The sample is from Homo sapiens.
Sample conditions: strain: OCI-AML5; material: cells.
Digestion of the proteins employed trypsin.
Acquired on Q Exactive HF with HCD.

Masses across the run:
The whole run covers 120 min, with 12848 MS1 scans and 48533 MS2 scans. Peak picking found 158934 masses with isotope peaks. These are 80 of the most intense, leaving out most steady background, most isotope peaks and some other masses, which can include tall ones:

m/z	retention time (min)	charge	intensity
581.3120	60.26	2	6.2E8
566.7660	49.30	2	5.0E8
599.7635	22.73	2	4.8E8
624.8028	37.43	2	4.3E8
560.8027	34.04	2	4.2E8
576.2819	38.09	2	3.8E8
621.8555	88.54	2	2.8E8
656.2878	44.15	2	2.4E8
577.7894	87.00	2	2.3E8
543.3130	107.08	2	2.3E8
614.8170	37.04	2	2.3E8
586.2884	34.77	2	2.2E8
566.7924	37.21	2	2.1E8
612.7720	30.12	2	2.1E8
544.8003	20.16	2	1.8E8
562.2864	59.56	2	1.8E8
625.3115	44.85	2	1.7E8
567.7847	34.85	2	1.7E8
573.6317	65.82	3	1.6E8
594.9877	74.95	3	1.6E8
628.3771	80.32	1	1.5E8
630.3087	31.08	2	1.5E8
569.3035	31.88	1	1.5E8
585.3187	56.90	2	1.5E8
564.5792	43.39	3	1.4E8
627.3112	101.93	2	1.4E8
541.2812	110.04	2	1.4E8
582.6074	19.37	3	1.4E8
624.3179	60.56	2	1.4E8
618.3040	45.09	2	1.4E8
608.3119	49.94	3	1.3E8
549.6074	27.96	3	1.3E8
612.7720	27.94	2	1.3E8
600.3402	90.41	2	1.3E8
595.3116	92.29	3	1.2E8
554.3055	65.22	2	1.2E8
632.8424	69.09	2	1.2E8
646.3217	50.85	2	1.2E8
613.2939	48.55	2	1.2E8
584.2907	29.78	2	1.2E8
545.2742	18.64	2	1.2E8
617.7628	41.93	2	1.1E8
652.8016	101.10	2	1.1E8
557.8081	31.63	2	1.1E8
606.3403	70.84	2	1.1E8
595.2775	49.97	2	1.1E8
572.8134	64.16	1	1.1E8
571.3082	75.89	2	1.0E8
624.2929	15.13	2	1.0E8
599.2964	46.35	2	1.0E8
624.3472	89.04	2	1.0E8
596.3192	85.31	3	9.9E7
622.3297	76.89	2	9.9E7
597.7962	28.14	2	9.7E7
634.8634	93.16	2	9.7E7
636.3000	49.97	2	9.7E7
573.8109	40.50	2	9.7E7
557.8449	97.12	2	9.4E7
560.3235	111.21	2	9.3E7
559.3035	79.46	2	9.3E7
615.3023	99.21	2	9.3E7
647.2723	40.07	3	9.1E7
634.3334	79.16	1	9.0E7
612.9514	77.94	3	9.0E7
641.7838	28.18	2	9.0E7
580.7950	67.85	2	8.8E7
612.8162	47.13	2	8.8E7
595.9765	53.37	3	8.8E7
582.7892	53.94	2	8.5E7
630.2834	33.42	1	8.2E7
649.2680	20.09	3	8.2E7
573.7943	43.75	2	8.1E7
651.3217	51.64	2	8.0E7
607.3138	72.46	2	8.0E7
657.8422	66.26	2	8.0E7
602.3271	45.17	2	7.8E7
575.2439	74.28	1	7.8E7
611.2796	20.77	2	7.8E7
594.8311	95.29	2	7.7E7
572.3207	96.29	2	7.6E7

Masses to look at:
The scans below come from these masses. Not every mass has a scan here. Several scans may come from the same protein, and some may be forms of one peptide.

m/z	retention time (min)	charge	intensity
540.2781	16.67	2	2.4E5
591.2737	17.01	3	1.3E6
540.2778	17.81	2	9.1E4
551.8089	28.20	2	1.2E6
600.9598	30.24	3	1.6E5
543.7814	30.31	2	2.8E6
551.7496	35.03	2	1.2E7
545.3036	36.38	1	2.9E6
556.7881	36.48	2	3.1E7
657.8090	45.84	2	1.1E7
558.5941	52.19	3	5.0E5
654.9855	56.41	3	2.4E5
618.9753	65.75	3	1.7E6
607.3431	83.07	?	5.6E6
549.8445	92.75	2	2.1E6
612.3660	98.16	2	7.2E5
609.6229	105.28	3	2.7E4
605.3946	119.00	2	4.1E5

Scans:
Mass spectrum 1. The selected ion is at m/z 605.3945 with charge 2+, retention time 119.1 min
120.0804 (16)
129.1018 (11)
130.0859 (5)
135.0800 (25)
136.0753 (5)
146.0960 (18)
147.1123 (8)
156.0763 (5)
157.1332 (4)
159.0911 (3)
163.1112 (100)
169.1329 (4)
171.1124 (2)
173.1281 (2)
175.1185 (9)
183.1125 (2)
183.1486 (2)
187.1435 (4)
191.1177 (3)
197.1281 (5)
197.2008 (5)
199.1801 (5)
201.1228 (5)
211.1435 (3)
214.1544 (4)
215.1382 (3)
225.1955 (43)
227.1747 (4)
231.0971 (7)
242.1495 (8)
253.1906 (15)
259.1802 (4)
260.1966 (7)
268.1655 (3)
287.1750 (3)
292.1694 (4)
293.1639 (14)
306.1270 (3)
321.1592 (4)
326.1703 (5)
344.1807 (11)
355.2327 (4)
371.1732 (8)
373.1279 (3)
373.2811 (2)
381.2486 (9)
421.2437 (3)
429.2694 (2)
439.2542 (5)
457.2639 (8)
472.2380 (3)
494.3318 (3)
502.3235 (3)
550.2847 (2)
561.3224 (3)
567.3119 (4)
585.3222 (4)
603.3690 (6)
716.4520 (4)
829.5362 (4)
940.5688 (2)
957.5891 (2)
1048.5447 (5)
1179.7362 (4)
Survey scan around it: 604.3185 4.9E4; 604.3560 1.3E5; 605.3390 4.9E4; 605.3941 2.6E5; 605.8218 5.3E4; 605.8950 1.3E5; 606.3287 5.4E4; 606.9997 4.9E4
Best candidate: [+26.0157]-ILQIITELIK
Match confidence: good
Protein: ATP-dependent RNA helicase DHX29 (DHX29, Q7Z478)
Annotation: y1 147.1123; y2 260.1966; y3 373.2811; y4 502.3235; y5 603.3690; y6 716.4520; y7 829.5362; y8 957.5891; b2 253.1906; b3 381.2486; b4 494.3318; y1-H2O 129.1018; y1-NH3 130.0859; y8-NH3 940.5688; a2 225.1955; internal-ITE-H2O 326.1703; internal-ITE 344.1807; internal-LQI 355.2327; internal-IITE 457.2639

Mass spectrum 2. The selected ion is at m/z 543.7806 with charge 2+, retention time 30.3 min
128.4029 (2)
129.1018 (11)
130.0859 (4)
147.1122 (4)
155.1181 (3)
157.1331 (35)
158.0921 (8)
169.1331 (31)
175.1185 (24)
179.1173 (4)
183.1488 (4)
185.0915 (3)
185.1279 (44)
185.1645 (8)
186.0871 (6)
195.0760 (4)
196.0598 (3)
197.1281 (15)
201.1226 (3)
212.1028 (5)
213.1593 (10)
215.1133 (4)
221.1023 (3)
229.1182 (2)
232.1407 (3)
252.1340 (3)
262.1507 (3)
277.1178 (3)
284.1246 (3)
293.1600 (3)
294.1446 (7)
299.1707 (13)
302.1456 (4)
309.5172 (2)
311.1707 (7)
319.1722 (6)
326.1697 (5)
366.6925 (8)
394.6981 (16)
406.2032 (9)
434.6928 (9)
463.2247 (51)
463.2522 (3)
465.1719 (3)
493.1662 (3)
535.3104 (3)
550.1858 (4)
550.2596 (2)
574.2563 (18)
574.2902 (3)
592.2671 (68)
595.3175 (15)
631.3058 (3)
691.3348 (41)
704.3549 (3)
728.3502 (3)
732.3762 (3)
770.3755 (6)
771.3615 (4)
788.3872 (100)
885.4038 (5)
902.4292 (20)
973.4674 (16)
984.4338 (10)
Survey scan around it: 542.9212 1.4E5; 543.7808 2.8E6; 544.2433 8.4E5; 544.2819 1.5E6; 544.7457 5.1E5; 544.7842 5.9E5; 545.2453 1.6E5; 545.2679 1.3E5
Best candidate: IANPVEGSSGR
Match confidence: firm
Protein: Poly(rC)-binding protein 1 (PCBP1, Q15365)
Annotation: y1 175.1185; y2 232.1407; y3 319.1722; y4 406.2032; y5 463.2247; y6 592.2671; y7 691.3348; y8 788.3872; y8++ 394.6981; y9 902.4292; y10 973.4674; b2 185.1279; b3 299.1707; y1-NH3 158.0921; y2-NH3 215.1133; y3-NH3 302.1456; y6-H2O 574.2563; y8-H2O 770.3755; y8-NH3 771.3615; y9-NH3 885.4038; a2 157.1331; internal-PV-CO 169.1331; internal-AN 186.0871; internal-PV 197.1281; internal-VE-CO 201.1226; internal-NP 212.1028; internal-VE 229.1182; internal-NPV 311.1707; internal-PVE 326.1697

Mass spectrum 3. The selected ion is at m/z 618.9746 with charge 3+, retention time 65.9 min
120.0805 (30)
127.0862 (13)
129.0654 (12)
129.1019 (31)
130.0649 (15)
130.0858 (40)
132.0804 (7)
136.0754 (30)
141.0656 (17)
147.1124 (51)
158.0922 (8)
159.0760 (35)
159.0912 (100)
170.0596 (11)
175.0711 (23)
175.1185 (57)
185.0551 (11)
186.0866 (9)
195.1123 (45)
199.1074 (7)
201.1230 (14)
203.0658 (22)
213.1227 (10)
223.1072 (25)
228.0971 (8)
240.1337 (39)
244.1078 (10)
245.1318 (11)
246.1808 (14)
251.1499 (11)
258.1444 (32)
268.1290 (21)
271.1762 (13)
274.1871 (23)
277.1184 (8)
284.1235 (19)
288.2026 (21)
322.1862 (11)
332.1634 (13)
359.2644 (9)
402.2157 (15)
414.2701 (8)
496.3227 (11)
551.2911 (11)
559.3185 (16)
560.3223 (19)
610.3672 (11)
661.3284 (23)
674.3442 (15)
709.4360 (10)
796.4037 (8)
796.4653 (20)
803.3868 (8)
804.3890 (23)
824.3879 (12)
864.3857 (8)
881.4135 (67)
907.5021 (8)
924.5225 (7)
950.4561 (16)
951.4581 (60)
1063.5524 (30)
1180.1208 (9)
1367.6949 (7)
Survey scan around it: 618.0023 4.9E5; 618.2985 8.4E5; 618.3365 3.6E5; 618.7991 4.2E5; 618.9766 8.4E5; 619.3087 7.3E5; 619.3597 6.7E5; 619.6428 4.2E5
Best candidate: DSVWGSGGGQQSVNHLVK
Match confidence: firm
Protein: Programmed cell death protein 4 (PDCD4, Q53EL6)
Annotation: y1 147.1124; y2 246.1808; y3 359.2644; y4 496.3227; y5 610.3672; y6 709.4360; y7 796.4653; y8 924.5225; y14 1367.6949; b2 203.0658; y1-H2O 129.1019; y1-NH3 130.0858; y8-NH3 907.5021; b2-H2O 185.0551; b3-H2O 284.1235; a2 175.0711; immonium W 159.0912

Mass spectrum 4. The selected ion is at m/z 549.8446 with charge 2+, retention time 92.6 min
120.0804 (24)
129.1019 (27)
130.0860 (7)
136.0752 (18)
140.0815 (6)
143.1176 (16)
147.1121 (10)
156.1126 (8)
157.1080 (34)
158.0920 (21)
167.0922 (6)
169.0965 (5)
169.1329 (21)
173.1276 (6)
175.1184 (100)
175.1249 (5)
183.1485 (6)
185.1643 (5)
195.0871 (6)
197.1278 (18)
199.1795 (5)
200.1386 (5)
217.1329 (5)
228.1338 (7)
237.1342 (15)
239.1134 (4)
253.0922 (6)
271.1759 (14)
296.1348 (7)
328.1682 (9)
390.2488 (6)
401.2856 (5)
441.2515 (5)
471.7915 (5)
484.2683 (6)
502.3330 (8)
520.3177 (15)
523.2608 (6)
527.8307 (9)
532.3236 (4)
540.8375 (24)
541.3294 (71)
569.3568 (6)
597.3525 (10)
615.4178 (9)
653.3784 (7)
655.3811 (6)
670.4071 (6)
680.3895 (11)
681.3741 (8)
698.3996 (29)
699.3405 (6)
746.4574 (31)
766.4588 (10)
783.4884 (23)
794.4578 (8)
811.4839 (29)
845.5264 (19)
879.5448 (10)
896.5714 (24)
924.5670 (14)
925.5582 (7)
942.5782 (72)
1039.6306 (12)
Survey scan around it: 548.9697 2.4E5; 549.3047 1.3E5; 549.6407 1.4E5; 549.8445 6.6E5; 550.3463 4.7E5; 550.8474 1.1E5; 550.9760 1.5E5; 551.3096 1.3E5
Best candidate: RPVMLTLLR
Match confidence: firm
Protein: E3 ubiquitin-protein ligase HUWE1 (HUWE1, Q7Z6Z7)
Annotation: y1 175.1184; y3 401.2856; y4 502.3330; y5 615.4178; y6 746.4574; y7 845.5264; y8 942.5782; y8++ 471.7915; b4 484.2683; b5 597.3525; b6 698.3996; b7 811.4839; b8 924.5670; y1-H2O 157.1080; y1-NH3 158.0920; y2-NH3 271.1759; y8-NH3 925.5582; b2-NH3 237.1342; b6-H2O 680.3895; b6-NH3 681.3741; b7-NH3 794.4578; a5 569.3568; a6 670.4071; a7 783.4884; a8 896.5714; precursor-H2O++ 540.8375; precursor-NH3++ 541.3294; internal-PV-CO 169.1329; internal-PV 197.1278; internal-PVM 328.1682; internal-PVML 441.2515; internal-PVMLTL 655.3811

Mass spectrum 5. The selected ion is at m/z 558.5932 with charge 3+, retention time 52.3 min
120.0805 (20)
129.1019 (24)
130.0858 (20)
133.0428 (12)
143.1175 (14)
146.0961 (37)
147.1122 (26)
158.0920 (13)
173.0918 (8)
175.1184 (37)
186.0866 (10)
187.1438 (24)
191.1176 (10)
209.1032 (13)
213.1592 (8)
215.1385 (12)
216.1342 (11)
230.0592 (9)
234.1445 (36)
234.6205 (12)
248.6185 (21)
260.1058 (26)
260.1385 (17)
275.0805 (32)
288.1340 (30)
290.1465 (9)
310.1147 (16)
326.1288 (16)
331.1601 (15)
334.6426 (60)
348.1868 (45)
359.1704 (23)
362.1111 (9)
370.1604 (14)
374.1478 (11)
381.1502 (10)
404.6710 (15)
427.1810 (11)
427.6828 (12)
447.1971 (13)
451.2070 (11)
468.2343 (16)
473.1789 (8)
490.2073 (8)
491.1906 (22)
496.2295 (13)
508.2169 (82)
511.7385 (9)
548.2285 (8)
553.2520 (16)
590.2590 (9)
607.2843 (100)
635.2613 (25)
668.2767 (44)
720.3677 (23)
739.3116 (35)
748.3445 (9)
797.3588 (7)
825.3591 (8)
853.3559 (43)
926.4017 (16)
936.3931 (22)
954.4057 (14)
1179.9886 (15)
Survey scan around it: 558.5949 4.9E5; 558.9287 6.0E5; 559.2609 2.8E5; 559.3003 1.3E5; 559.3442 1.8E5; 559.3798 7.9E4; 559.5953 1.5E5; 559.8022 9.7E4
Best candidate: [+26.0157]-FNAHGDANTIVC[+57.0215]NSK
Match confidence: fair
Protein: Galectin-1 (LGALS1, P09382), if the peptide is right
Annotation: y1 147.1122; y2 234.1445; y3 348.1868; y4 508.2169; y5 607.2843; y6 720.3677; y8++ 468.2343; b2 288.1340; b3 359.1704; b4 496.2295; b4++ 248.6185; b5 553.2520; b6 668.2767; b6++ 334.6426; b7 739.3116; b7++ 370.1604; b8 853.3559; b8++ 427.1810; b9 954.4057; y1-H2O 129.1019; y1-NH3 130.0858; y2-H2O 216.1342; y3-NH3 331.1601; y4-H2O 490.2073; y4-NH3 491.1906; y5-NH3 590.2590; b6-NH3++ 326.1288; b9-H2O 936.3931; a1 146.0961; a2 260.1385; a8 825.3591; internal-NA-CO 158.0920; internal-NA 186.0866; internal-TI-CO 187.1438; internal-AH 209.1032; internal-IV 213.1592; internal-TI 215.1385; internal-VC[+57.0215] 260.1058; internal-C[+57.0215]N 275.0805; internal-HGD 310.1147; internal-C[+57.0215]NS 362.1111; internal-VC[+57.0215]N 374.1478; internal-AHGD 381.1502; immonium F 120.0805; immonium C(cam) 133.0428

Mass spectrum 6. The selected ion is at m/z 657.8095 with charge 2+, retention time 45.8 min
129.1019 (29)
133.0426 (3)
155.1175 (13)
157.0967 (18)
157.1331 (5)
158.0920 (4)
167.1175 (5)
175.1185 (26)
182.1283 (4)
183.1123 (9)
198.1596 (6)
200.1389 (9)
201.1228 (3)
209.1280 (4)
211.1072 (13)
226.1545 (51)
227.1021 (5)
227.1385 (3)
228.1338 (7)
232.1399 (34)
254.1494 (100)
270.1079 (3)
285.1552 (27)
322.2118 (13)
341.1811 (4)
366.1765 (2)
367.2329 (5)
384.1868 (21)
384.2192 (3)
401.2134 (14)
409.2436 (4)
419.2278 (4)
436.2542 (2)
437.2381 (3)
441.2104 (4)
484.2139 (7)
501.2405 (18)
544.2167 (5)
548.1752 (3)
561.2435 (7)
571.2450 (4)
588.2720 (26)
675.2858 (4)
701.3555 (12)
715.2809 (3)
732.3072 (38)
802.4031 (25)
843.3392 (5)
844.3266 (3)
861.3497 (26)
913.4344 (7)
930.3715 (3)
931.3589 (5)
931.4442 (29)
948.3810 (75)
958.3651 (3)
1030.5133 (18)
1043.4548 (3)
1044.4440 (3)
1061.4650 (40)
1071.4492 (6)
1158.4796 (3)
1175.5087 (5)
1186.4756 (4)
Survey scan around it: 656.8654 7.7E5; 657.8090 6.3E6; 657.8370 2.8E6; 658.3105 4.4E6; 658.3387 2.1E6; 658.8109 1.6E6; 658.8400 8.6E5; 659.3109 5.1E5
Best candidate: [+26.0157]-INISEGNC[+57.0215]PER
Match confidence: good
Protein: Poly(rC)-binding protein 1 (PCBP1, Q15365) (or a close relative)
Annotation: y1 175.1185; y3 401.2134; y4 561.2435; y5 675.2858; y6 732.3072; y7 861.3497; y8 948.3810; y9 1061.4650; y10 1175.5087; b2 254.1494; b3 367.2329; y1-NH3 158.0920; y3-NH3 384.1868; y4-NH3 544.2167; y6-NH3 715.2809; y7-H2O 843.3392; y7-NH3 844.3266; y8-H2O 930.3715; y8-NH3 931.3589; y9-H2O 1043.4548; y9-NH3 1044.4440; y10-NH3 1158.4796; b4-H2O 436.2542; b4-NH3 437.2381; a2 226.1545; internal-IS-H2O 183.1123; internal-NI-CO 200.1389; internal-IS 201.1228; internal-PE 227.1021; internal-NI 228.1338; immonium C(cam) 133.0426

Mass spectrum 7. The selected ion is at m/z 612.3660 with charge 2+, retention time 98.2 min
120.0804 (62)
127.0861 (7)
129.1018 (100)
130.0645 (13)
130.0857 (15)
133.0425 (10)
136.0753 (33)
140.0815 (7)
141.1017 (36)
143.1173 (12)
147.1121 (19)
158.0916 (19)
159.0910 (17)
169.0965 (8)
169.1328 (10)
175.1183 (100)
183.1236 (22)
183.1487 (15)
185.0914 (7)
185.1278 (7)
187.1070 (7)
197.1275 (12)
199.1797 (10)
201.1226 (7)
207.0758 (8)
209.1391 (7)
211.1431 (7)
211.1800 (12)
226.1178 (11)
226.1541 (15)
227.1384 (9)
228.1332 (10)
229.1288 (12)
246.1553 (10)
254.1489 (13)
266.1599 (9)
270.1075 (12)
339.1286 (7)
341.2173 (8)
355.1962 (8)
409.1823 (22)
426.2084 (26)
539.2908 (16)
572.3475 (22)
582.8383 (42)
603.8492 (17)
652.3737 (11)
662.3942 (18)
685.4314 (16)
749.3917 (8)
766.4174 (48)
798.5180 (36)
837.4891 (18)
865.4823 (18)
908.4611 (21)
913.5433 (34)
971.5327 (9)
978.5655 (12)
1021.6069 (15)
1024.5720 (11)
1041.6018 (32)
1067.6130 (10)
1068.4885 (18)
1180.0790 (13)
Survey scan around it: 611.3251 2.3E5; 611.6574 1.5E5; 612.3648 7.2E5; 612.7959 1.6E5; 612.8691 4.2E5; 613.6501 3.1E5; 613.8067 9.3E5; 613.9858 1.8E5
Best candidate: [+26.0157]-RQDLLNVLAR
Match confidence: good
Protein: PAT complex subunit CCDC47 (CCDC47, Q96A33)
Annotation: y1 175.1183; y2 246.1553; y5 572.3475; y6 685.4314; y7 798.5180; y8 913.5433; y9 1041.6018; b1 183.1236; b3 426.2084; b4 539.2908; b5 652.3737; b6 766.4174; b7 865.4823; b8 978.5655; y1-NH3 158.0916; y2-NH3 229.1288; y9-NH3 1024.5720; b3-NH3 409.1823; b6-NH3 749.3917; a7 837.4891; precursor-NH3++ 603.8492; internal-LA 185.1278; internal-LN 228.1332; internal-LLN 341.2173

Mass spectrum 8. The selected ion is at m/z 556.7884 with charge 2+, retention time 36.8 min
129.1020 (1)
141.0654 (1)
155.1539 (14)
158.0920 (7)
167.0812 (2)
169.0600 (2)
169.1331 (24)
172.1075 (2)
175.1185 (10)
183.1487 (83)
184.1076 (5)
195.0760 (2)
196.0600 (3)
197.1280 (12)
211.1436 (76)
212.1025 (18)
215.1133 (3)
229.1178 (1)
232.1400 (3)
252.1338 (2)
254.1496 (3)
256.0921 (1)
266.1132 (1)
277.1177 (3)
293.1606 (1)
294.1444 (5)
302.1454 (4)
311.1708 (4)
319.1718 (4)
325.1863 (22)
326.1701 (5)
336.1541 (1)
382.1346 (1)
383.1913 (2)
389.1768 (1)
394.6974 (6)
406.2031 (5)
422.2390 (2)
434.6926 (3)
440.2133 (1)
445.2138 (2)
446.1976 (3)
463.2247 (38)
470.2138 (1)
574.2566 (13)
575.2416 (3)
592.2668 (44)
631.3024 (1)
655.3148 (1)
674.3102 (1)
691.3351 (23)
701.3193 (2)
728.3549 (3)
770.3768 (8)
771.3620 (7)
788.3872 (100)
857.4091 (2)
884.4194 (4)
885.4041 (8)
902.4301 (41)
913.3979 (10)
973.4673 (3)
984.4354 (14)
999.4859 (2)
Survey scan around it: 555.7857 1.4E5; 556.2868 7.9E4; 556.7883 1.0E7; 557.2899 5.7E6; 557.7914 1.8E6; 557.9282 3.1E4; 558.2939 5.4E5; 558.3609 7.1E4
Compared with scan 2, the neutral mass is about 26.02 Da heavier. The peaks in common include scan 2's y4, y5, y6, y7, y8, y8++, y9 and y10. Moved by the same mass: scan 2's b2 to 211.1436, b3 to 325.1863.
Best candidate: [+26.0157]-IANPVEGSSGR
Match confidence: good
Protein: Poly(rC)-binding protein 1 (PCBP1, Q15365)
Annotation: y1 175.1185; y2 232.1400; y3 319.1718; y4 406.2031; y5 463.2247; y6 592.2668; y7 691.3351; y8 788.3872; y8++ 394.6974; y9 902.4301; y10 973.4673; b2 211.1436; b3 325.1863; b4 422.2390; y1-NH3 158.0920; y2-NH3 215.1133; y3-NH3 302.1454; y4-NH3 389.1768; y5-H2O 445.2138; y5-NH3 446.1976; y6-H2O 574.2566; y6-NH3 575.2416; y7-NH3 674.3102; y8-H2O 770.3768; y8-NH3 771.3620; y9-H2O 884.4194; y9-NH3 885.4041; a2 183.1487; internal-PV-CO 169.1331; internal-NP-CO 184.1076; internal-PV 197.1280; internal-NP 212.1025; internal-VE 229.1178; internal-NPV 311.1708; internal-PVE 326.1701; internal-PVEG 383.1913; internal-NPVE 440.2133

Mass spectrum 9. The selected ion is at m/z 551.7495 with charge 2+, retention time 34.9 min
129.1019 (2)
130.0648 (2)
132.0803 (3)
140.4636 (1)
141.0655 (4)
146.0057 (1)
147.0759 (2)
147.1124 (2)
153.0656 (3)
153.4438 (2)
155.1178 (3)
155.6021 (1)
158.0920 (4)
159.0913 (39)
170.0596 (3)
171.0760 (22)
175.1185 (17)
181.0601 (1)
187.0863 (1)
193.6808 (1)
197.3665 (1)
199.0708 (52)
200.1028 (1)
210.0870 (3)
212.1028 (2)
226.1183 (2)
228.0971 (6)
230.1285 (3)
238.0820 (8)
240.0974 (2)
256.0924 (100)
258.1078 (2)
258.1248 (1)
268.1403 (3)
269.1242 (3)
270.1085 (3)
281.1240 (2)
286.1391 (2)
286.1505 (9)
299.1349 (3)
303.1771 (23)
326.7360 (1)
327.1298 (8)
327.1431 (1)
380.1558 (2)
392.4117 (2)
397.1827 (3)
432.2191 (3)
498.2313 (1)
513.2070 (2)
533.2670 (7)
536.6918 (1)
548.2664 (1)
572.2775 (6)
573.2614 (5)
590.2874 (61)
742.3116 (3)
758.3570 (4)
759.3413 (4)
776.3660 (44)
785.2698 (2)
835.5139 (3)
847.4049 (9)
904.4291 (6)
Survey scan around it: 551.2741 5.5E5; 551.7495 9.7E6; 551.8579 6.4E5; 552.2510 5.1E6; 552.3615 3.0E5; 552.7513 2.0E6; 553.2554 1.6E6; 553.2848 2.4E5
Best candidate: [+26.0157]-DGGAWGTEQR
Match confidence: good
Protein: Galectin-1 (LGALS1, P09382)
Annotation: y1 175.1185; y2 303.1771; y3 432.2191; y4 533.2670; y5 590.2874; y6 776.3660; y7 847.4049; y8 904.4291; b2 199.0708; b3 256.0924; b4 327.1298; b5 513.2070; y1-NH3 158.0920; y2-NH3 286.1505; y5-H2O 572.2775; y5-NH3 573.2614; y6-H2O 758.3570; y6-NH3 759.3413; b2-H2O 181.0601; b3-H2O 238.0820; a2 171.0760; a3 228.0971; a4 299.1349; internal-AW-CO 230.1285; internal-EQ-H2O 240.0974; internal-EQ 258.1078; internal-AW 258.1248; immonium W 159.0913

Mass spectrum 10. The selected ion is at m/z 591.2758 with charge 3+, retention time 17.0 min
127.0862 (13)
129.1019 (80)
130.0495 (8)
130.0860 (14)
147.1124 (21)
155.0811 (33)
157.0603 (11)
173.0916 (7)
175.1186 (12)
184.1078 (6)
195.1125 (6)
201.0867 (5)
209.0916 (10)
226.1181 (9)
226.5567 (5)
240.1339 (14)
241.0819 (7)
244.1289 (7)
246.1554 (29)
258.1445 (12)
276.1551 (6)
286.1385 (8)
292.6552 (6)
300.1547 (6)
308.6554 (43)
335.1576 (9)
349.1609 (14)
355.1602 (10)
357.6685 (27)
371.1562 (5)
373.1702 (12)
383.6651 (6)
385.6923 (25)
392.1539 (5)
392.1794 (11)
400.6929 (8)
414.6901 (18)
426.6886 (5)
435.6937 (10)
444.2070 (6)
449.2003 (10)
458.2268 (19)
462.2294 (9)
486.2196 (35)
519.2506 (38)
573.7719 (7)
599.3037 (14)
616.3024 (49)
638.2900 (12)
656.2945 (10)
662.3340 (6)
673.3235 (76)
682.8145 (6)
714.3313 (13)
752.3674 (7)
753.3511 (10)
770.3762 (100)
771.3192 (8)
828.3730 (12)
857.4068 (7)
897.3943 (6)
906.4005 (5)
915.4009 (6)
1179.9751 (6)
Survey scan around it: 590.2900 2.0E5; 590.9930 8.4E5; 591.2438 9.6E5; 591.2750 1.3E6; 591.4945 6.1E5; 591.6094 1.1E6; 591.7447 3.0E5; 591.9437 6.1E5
Best candidate: [+57.0215]-GPHHLDNSSPGPGSEAR
Match confidence: fair
Protein: Ataxin-2-like protein (ATXN2L, Q8WWM7), if the peptide is right
Annotation: y1 175.1186; y2 246.1554; y4 462.2294; y5 519.2506; y6 616.3024; y6++ 308.6554; y7 673.3235; y8 770.3762; y8++ 385.6923; y9 857.4068; b3 349.1609; b4 486.2196; b5 599.3037; b5++ 300.1547; b6 714.3313; b6++ 357.6685; b7 828.3730; b7++ 414.6901; b8 915.4009; y7-NH3 656.2945; y8-H2O 752.3674; y8-NH3 753.3511; b8-H2O 897.3943; b8-H2O++ 449.2003; a2 184.1078; a4 458.2268; internal-PG-CO 127.0862; internal-PG 155.0811; internal-EA-CO 173.0916; internal-EA 201.0867; internal-PGSE 371.1562

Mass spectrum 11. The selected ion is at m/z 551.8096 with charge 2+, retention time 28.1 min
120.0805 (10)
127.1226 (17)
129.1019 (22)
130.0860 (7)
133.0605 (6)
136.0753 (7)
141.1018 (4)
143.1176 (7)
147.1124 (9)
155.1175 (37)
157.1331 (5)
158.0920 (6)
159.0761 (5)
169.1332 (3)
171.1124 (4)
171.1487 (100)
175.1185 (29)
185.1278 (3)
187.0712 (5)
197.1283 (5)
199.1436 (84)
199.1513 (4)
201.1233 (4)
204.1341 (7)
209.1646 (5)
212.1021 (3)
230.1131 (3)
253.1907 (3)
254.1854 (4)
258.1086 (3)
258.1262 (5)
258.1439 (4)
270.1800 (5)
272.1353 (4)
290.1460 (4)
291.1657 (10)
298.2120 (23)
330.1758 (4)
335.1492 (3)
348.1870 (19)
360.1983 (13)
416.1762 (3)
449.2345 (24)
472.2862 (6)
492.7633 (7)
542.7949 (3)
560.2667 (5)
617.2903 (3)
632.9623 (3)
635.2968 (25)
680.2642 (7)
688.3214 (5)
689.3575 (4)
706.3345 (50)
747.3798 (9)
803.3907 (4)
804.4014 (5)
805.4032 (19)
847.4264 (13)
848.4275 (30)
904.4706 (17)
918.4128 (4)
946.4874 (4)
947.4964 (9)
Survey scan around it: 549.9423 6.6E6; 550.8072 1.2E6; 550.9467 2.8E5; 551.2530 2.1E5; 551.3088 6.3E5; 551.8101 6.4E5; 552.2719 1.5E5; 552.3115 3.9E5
Best candidate: VVVVAGETGSGK
Match confidence: firm
Protein: ATP-dependent RNA helicase DHX29 (DHX29, Q7Z478)
Annotation: y1 147.1124; y2 204.1341; y3 291.1657; y4 348.1870; y5 449.2345; y7 635.2968; y8 706.3345; y9 805.4032; y10 904.4706; b2 199.1436; b3 298.2120; y1-H2O 129.1019; y1-NH3 130.0860; y4-H2O 330.1758; y6-H2O 560.2667; y7-H2O 617.2903; y8-H2O 688.3214; a2 171.1487; internal-VA-CO 143.1176; internal-TG 159.0761; internal-VA 171.1124; internal-GE 187.0712; internal-AGE 258.1086; internal-VVA 270.1800

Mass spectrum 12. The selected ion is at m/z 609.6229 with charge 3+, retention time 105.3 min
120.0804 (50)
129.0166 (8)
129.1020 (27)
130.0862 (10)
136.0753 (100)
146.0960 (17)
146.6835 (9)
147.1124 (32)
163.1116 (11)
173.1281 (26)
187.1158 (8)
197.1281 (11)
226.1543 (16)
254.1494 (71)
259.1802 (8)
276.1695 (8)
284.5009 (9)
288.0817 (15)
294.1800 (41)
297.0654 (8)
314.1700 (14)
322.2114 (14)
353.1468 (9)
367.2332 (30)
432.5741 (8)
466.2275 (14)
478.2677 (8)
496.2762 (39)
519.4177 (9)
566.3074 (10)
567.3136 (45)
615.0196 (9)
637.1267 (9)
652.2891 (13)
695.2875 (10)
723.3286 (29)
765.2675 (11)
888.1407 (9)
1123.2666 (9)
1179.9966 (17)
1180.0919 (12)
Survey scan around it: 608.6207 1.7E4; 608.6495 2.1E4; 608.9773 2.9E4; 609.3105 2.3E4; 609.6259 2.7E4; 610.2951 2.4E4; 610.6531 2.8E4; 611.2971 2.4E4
Best candidate: [+26.0157]-LNLEAINYM[+15.9949]AADGDFK
Match confidence: good
Protein: Galectin-1 (LGALS1, P09382)
Annotation: y1 147.1124; y2 294.1800; y4 466.2275; y6 652.2891; y7 723.3286; b2 254.1494; b3 367.2332; b4 496.2762; b5 567.3136; y1-H2O 129.1020; y1-NH3 130.0862; y2-H2O 276.1695; b4-H2O 478.2677; a2 226.1543; internal-DGD 288.0817; internal-LEA 314.1700; immonium F 120.0804; immonium Y 136.0753

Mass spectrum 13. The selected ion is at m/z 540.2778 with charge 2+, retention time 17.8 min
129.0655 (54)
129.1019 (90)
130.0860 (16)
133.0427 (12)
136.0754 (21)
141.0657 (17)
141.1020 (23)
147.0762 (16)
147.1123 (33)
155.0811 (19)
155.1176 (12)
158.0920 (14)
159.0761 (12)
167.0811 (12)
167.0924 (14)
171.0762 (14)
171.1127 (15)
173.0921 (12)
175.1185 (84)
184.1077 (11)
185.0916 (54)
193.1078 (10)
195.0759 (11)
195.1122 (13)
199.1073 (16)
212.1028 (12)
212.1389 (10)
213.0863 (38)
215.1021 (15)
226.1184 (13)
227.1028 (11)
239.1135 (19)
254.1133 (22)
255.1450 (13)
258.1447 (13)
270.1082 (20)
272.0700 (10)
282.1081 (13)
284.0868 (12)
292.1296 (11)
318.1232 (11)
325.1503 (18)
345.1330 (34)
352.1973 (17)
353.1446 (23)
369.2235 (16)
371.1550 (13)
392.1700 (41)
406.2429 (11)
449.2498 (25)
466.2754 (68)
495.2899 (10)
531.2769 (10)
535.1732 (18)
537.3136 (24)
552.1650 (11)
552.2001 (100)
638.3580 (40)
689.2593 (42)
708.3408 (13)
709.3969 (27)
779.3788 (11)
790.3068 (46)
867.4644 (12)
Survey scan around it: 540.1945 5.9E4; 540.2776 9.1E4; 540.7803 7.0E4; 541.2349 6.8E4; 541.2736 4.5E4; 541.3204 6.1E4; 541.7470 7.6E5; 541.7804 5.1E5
Best candidate: [+26.0157]-ADGTATAPPPR
Match confidence: good
Protein: E3 ubiquitin-protein ligase HUWE1 (HUWE1, Q7Z6Z7)
Annotation: y1 175.1185; y3 369.2235; y4 466.2754; y5 537.3136; y6 638.3580; y7 709.3969; y9 867.4644; b2 213.0863; b3 270.1082; b4 371.1550; y1-NH3 158.0920; y2-NH3 255.1450; y3-NH3 352.1973; y4-NH3 449.2498; b2-H2O 195.0759; b4-H2O 353.1446; a2 185.0916

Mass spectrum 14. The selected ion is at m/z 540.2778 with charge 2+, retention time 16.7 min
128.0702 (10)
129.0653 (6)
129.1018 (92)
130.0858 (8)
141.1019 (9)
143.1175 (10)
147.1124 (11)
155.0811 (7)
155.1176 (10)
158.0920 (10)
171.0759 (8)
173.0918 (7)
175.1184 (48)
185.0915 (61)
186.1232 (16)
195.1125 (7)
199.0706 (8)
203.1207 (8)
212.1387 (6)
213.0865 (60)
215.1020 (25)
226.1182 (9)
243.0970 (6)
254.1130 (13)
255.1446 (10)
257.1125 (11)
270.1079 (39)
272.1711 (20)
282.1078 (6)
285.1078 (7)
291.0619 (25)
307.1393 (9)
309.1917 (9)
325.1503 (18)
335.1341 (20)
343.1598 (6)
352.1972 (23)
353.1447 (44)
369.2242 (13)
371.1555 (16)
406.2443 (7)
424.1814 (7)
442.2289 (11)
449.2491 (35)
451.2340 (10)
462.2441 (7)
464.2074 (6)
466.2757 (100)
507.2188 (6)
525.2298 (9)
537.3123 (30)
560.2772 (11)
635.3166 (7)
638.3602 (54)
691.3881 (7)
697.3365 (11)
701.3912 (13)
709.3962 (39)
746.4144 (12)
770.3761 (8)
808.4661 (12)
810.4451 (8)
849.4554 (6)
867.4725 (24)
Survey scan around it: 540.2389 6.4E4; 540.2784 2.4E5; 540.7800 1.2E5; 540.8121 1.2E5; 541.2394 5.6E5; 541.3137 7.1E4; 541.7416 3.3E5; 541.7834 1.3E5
The same precursor as scan 13. Recurring here: that scan's b4, y1, y3, y4, y5, y6, y7 and y9.
Best candidate: [+26.0157]-ADGTATAPPPR
Match confidence: good
Protein: E3 ubiquitin-protein ligase HUWE1 (HUWE1, Q7Z6Z7)
Annotation: y1 175.1184; y2 272.1711; y3 369.2242; y4 466.2757; y5 537.3123; y6 638.3602; y7 709.3962; y8 810.4451; y9 867.4725; b2 213.0865; b3 270.1079; b4 371.1555; y1-NH3 158.0920; y2-NH3 255.1446; y3-NH3 352.1972; y4-NH3 449.2491; y7-H2O 691.3881; y9-H2O 849.4554; b4-H2O 353.1447; b5-H2O 424.1814; b6-H2O 525.2298; a2 185.0915; a4 343.1598; internal-TA-H2O 155.0811; internal-TA 173.0918; internal-PP 195.1125

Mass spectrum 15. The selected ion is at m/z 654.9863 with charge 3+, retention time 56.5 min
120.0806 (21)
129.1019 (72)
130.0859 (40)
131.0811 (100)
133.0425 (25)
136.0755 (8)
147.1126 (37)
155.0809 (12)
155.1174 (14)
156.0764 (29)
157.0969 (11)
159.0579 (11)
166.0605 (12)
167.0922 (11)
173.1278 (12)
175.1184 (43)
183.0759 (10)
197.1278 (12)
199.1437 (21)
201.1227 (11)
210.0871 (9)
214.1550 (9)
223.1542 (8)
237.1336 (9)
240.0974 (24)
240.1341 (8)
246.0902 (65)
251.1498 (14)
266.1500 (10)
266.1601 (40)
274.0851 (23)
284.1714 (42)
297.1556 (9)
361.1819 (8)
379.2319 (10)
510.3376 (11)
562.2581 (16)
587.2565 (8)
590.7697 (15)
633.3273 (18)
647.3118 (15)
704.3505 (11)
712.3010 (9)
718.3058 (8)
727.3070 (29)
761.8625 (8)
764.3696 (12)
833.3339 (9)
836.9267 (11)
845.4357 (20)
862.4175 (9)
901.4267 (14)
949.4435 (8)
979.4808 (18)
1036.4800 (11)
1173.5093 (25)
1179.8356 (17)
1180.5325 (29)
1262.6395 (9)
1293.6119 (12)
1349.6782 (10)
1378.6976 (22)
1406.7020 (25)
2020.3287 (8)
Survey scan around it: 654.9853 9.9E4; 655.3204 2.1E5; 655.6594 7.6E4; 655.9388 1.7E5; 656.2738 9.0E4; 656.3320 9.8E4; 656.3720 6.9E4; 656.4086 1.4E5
Best candidate: [+26.0157]-SC[+57.0215]GSSSHENRPLDLLHK
Match confidence: tentative
Protein: E3 ubiquitin-protein ligase HUWE1 (HUWE1, Q7Z6Z7), if the peptide is right
Annotation: y1 147.1126; y2 284.1714; y4 510.3376; y15++ 845.4357; b2 274.0851; b13++ 727.3070; y1-H2O 129.1019; y1-NH3 130.0859; y2-H2O 266.1601; y15-NH3++ 836.9267; b13-H2O++ 718.3058; a2 246.0902; immonium C(cam) 133.0425

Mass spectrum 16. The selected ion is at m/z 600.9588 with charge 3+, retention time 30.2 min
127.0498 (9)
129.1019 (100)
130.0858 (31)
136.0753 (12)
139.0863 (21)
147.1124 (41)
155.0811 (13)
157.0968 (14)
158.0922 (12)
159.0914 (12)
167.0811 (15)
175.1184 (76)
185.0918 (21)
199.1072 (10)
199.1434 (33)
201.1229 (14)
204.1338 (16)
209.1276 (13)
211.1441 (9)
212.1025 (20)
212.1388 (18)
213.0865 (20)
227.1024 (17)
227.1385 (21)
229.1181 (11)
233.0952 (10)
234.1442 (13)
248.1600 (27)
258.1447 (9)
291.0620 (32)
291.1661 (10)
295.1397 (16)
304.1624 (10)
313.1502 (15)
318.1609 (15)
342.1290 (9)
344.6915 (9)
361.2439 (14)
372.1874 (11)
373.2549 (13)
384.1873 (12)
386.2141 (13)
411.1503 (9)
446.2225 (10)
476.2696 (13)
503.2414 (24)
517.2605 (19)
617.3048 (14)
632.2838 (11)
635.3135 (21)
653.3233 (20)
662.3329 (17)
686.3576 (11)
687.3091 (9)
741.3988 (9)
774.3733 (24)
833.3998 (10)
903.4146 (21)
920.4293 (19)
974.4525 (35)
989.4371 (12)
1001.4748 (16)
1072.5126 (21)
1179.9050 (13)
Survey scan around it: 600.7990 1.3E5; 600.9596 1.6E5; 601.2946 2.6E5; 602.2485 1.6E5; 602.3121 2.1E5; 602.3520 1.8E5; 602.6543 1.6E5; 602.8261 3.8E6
Best candidate: [+26.0157]-EGKPGGTVESGNGEDLTK
Match confidence: good
Protein: Lariat debranching enzyme (DBR1, Q9UK59)
Annotation: y1 147.1124; y2 248.1600; y3 361.2439; y4 476.2696; y6 662.3329; y8 833.3998; y9 920.4293; b2 213.0865; b7 653.3233; y1-H2O 129.1019; y1-NH3 130.0858; b7-H2O 635.3135; b7-H2O++ 318.1609; a2 185.0918; internal-PGG 212.1025; internal-GTV 258.1447; internal-PGGT 313.1502

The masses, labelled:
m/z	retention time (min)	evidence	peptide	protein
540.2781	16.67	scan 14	[+26.0157]-ADGTATAPPPR	HUWE1
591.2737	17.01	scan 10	[+57.0215]-GPHHLDNSSPGPGSEAR (uncertain)	ATXN2L, if the peptide is right
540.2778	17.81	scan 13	[+26.0157]-ADGTATAPPPR	HUWE1
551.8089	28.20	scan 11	VVVVAGETGSGK	DHX29
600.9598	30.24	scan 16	[+26.0157]-EGKPGGTVESGNGEDLTK	DBR1
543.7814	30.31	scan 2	IANPVEGSSGR	PCBP1
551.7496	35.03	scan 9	[+26.0157]-DGGAWGTEQR	LGALS1
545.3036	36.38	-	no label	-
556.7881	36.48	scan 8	[+26.0157]-IANPVEGSSGR	PCBP1
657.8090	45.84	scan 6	[+26.0157]-INISEGNC[+57.0215]PER	PCBP1 (or a close relative)
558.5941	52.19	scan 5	[+26.0157]-FNAHGDANTIVC[+57.0215]NSK (uncertain)	LGALS1, if the peptide is right
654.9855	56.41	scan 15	[+26.0157]-SC[+57.0215]GSSSHENRPLDLLHK (only a guess)	HUWE1, if the peptide is right
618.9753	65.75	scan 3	DSVWGSGGGQQSVNHLVK	PDCD4
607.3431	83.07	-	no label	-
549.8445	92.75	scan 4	RPVMLTLLR	HUWE1
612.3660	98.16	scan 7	[+26.0157]-RQDLLNVLAR	CCDC47
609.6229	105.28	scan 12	[+26.0157]-LNLEAINYM[+15.9949]AADGDFK	LGALS1
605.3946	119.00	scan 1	[+26.0157]-ILQIITELIK	DHX29

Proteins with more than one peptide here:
- Scans 1 and 11: 2 peptides of ATP-dependent RNA helicase DHX29 (DHX29, Q7Z478). These scans cover residues 590-601 and 1356-1365 of its 1369 residues.
- Scans 2, 6 and 8: 2 peptides of Poly(rC)-binding protein 1 (PCBP1, Q15365). These scans cover residues 47-57 and 315-325 of its 356 residues. 1 of the peptides could also come from a close relative.
- Scans 4, 13 and 14: 2 peptides of E3 ubiquitin-protein ligase HUWE1 (HUWE1, Q7Z6Z7). These scans cover residues 707-717 and 1676-1684 of its 4374 residues. Scan 15 may belong here too.
- Scans 9 and 12: 2 peptides of Galectin-1 (LGALS1, P09382). These scans cover residues 65-74 and 113-128 of its 135 residues. Scan 5 may belong here too.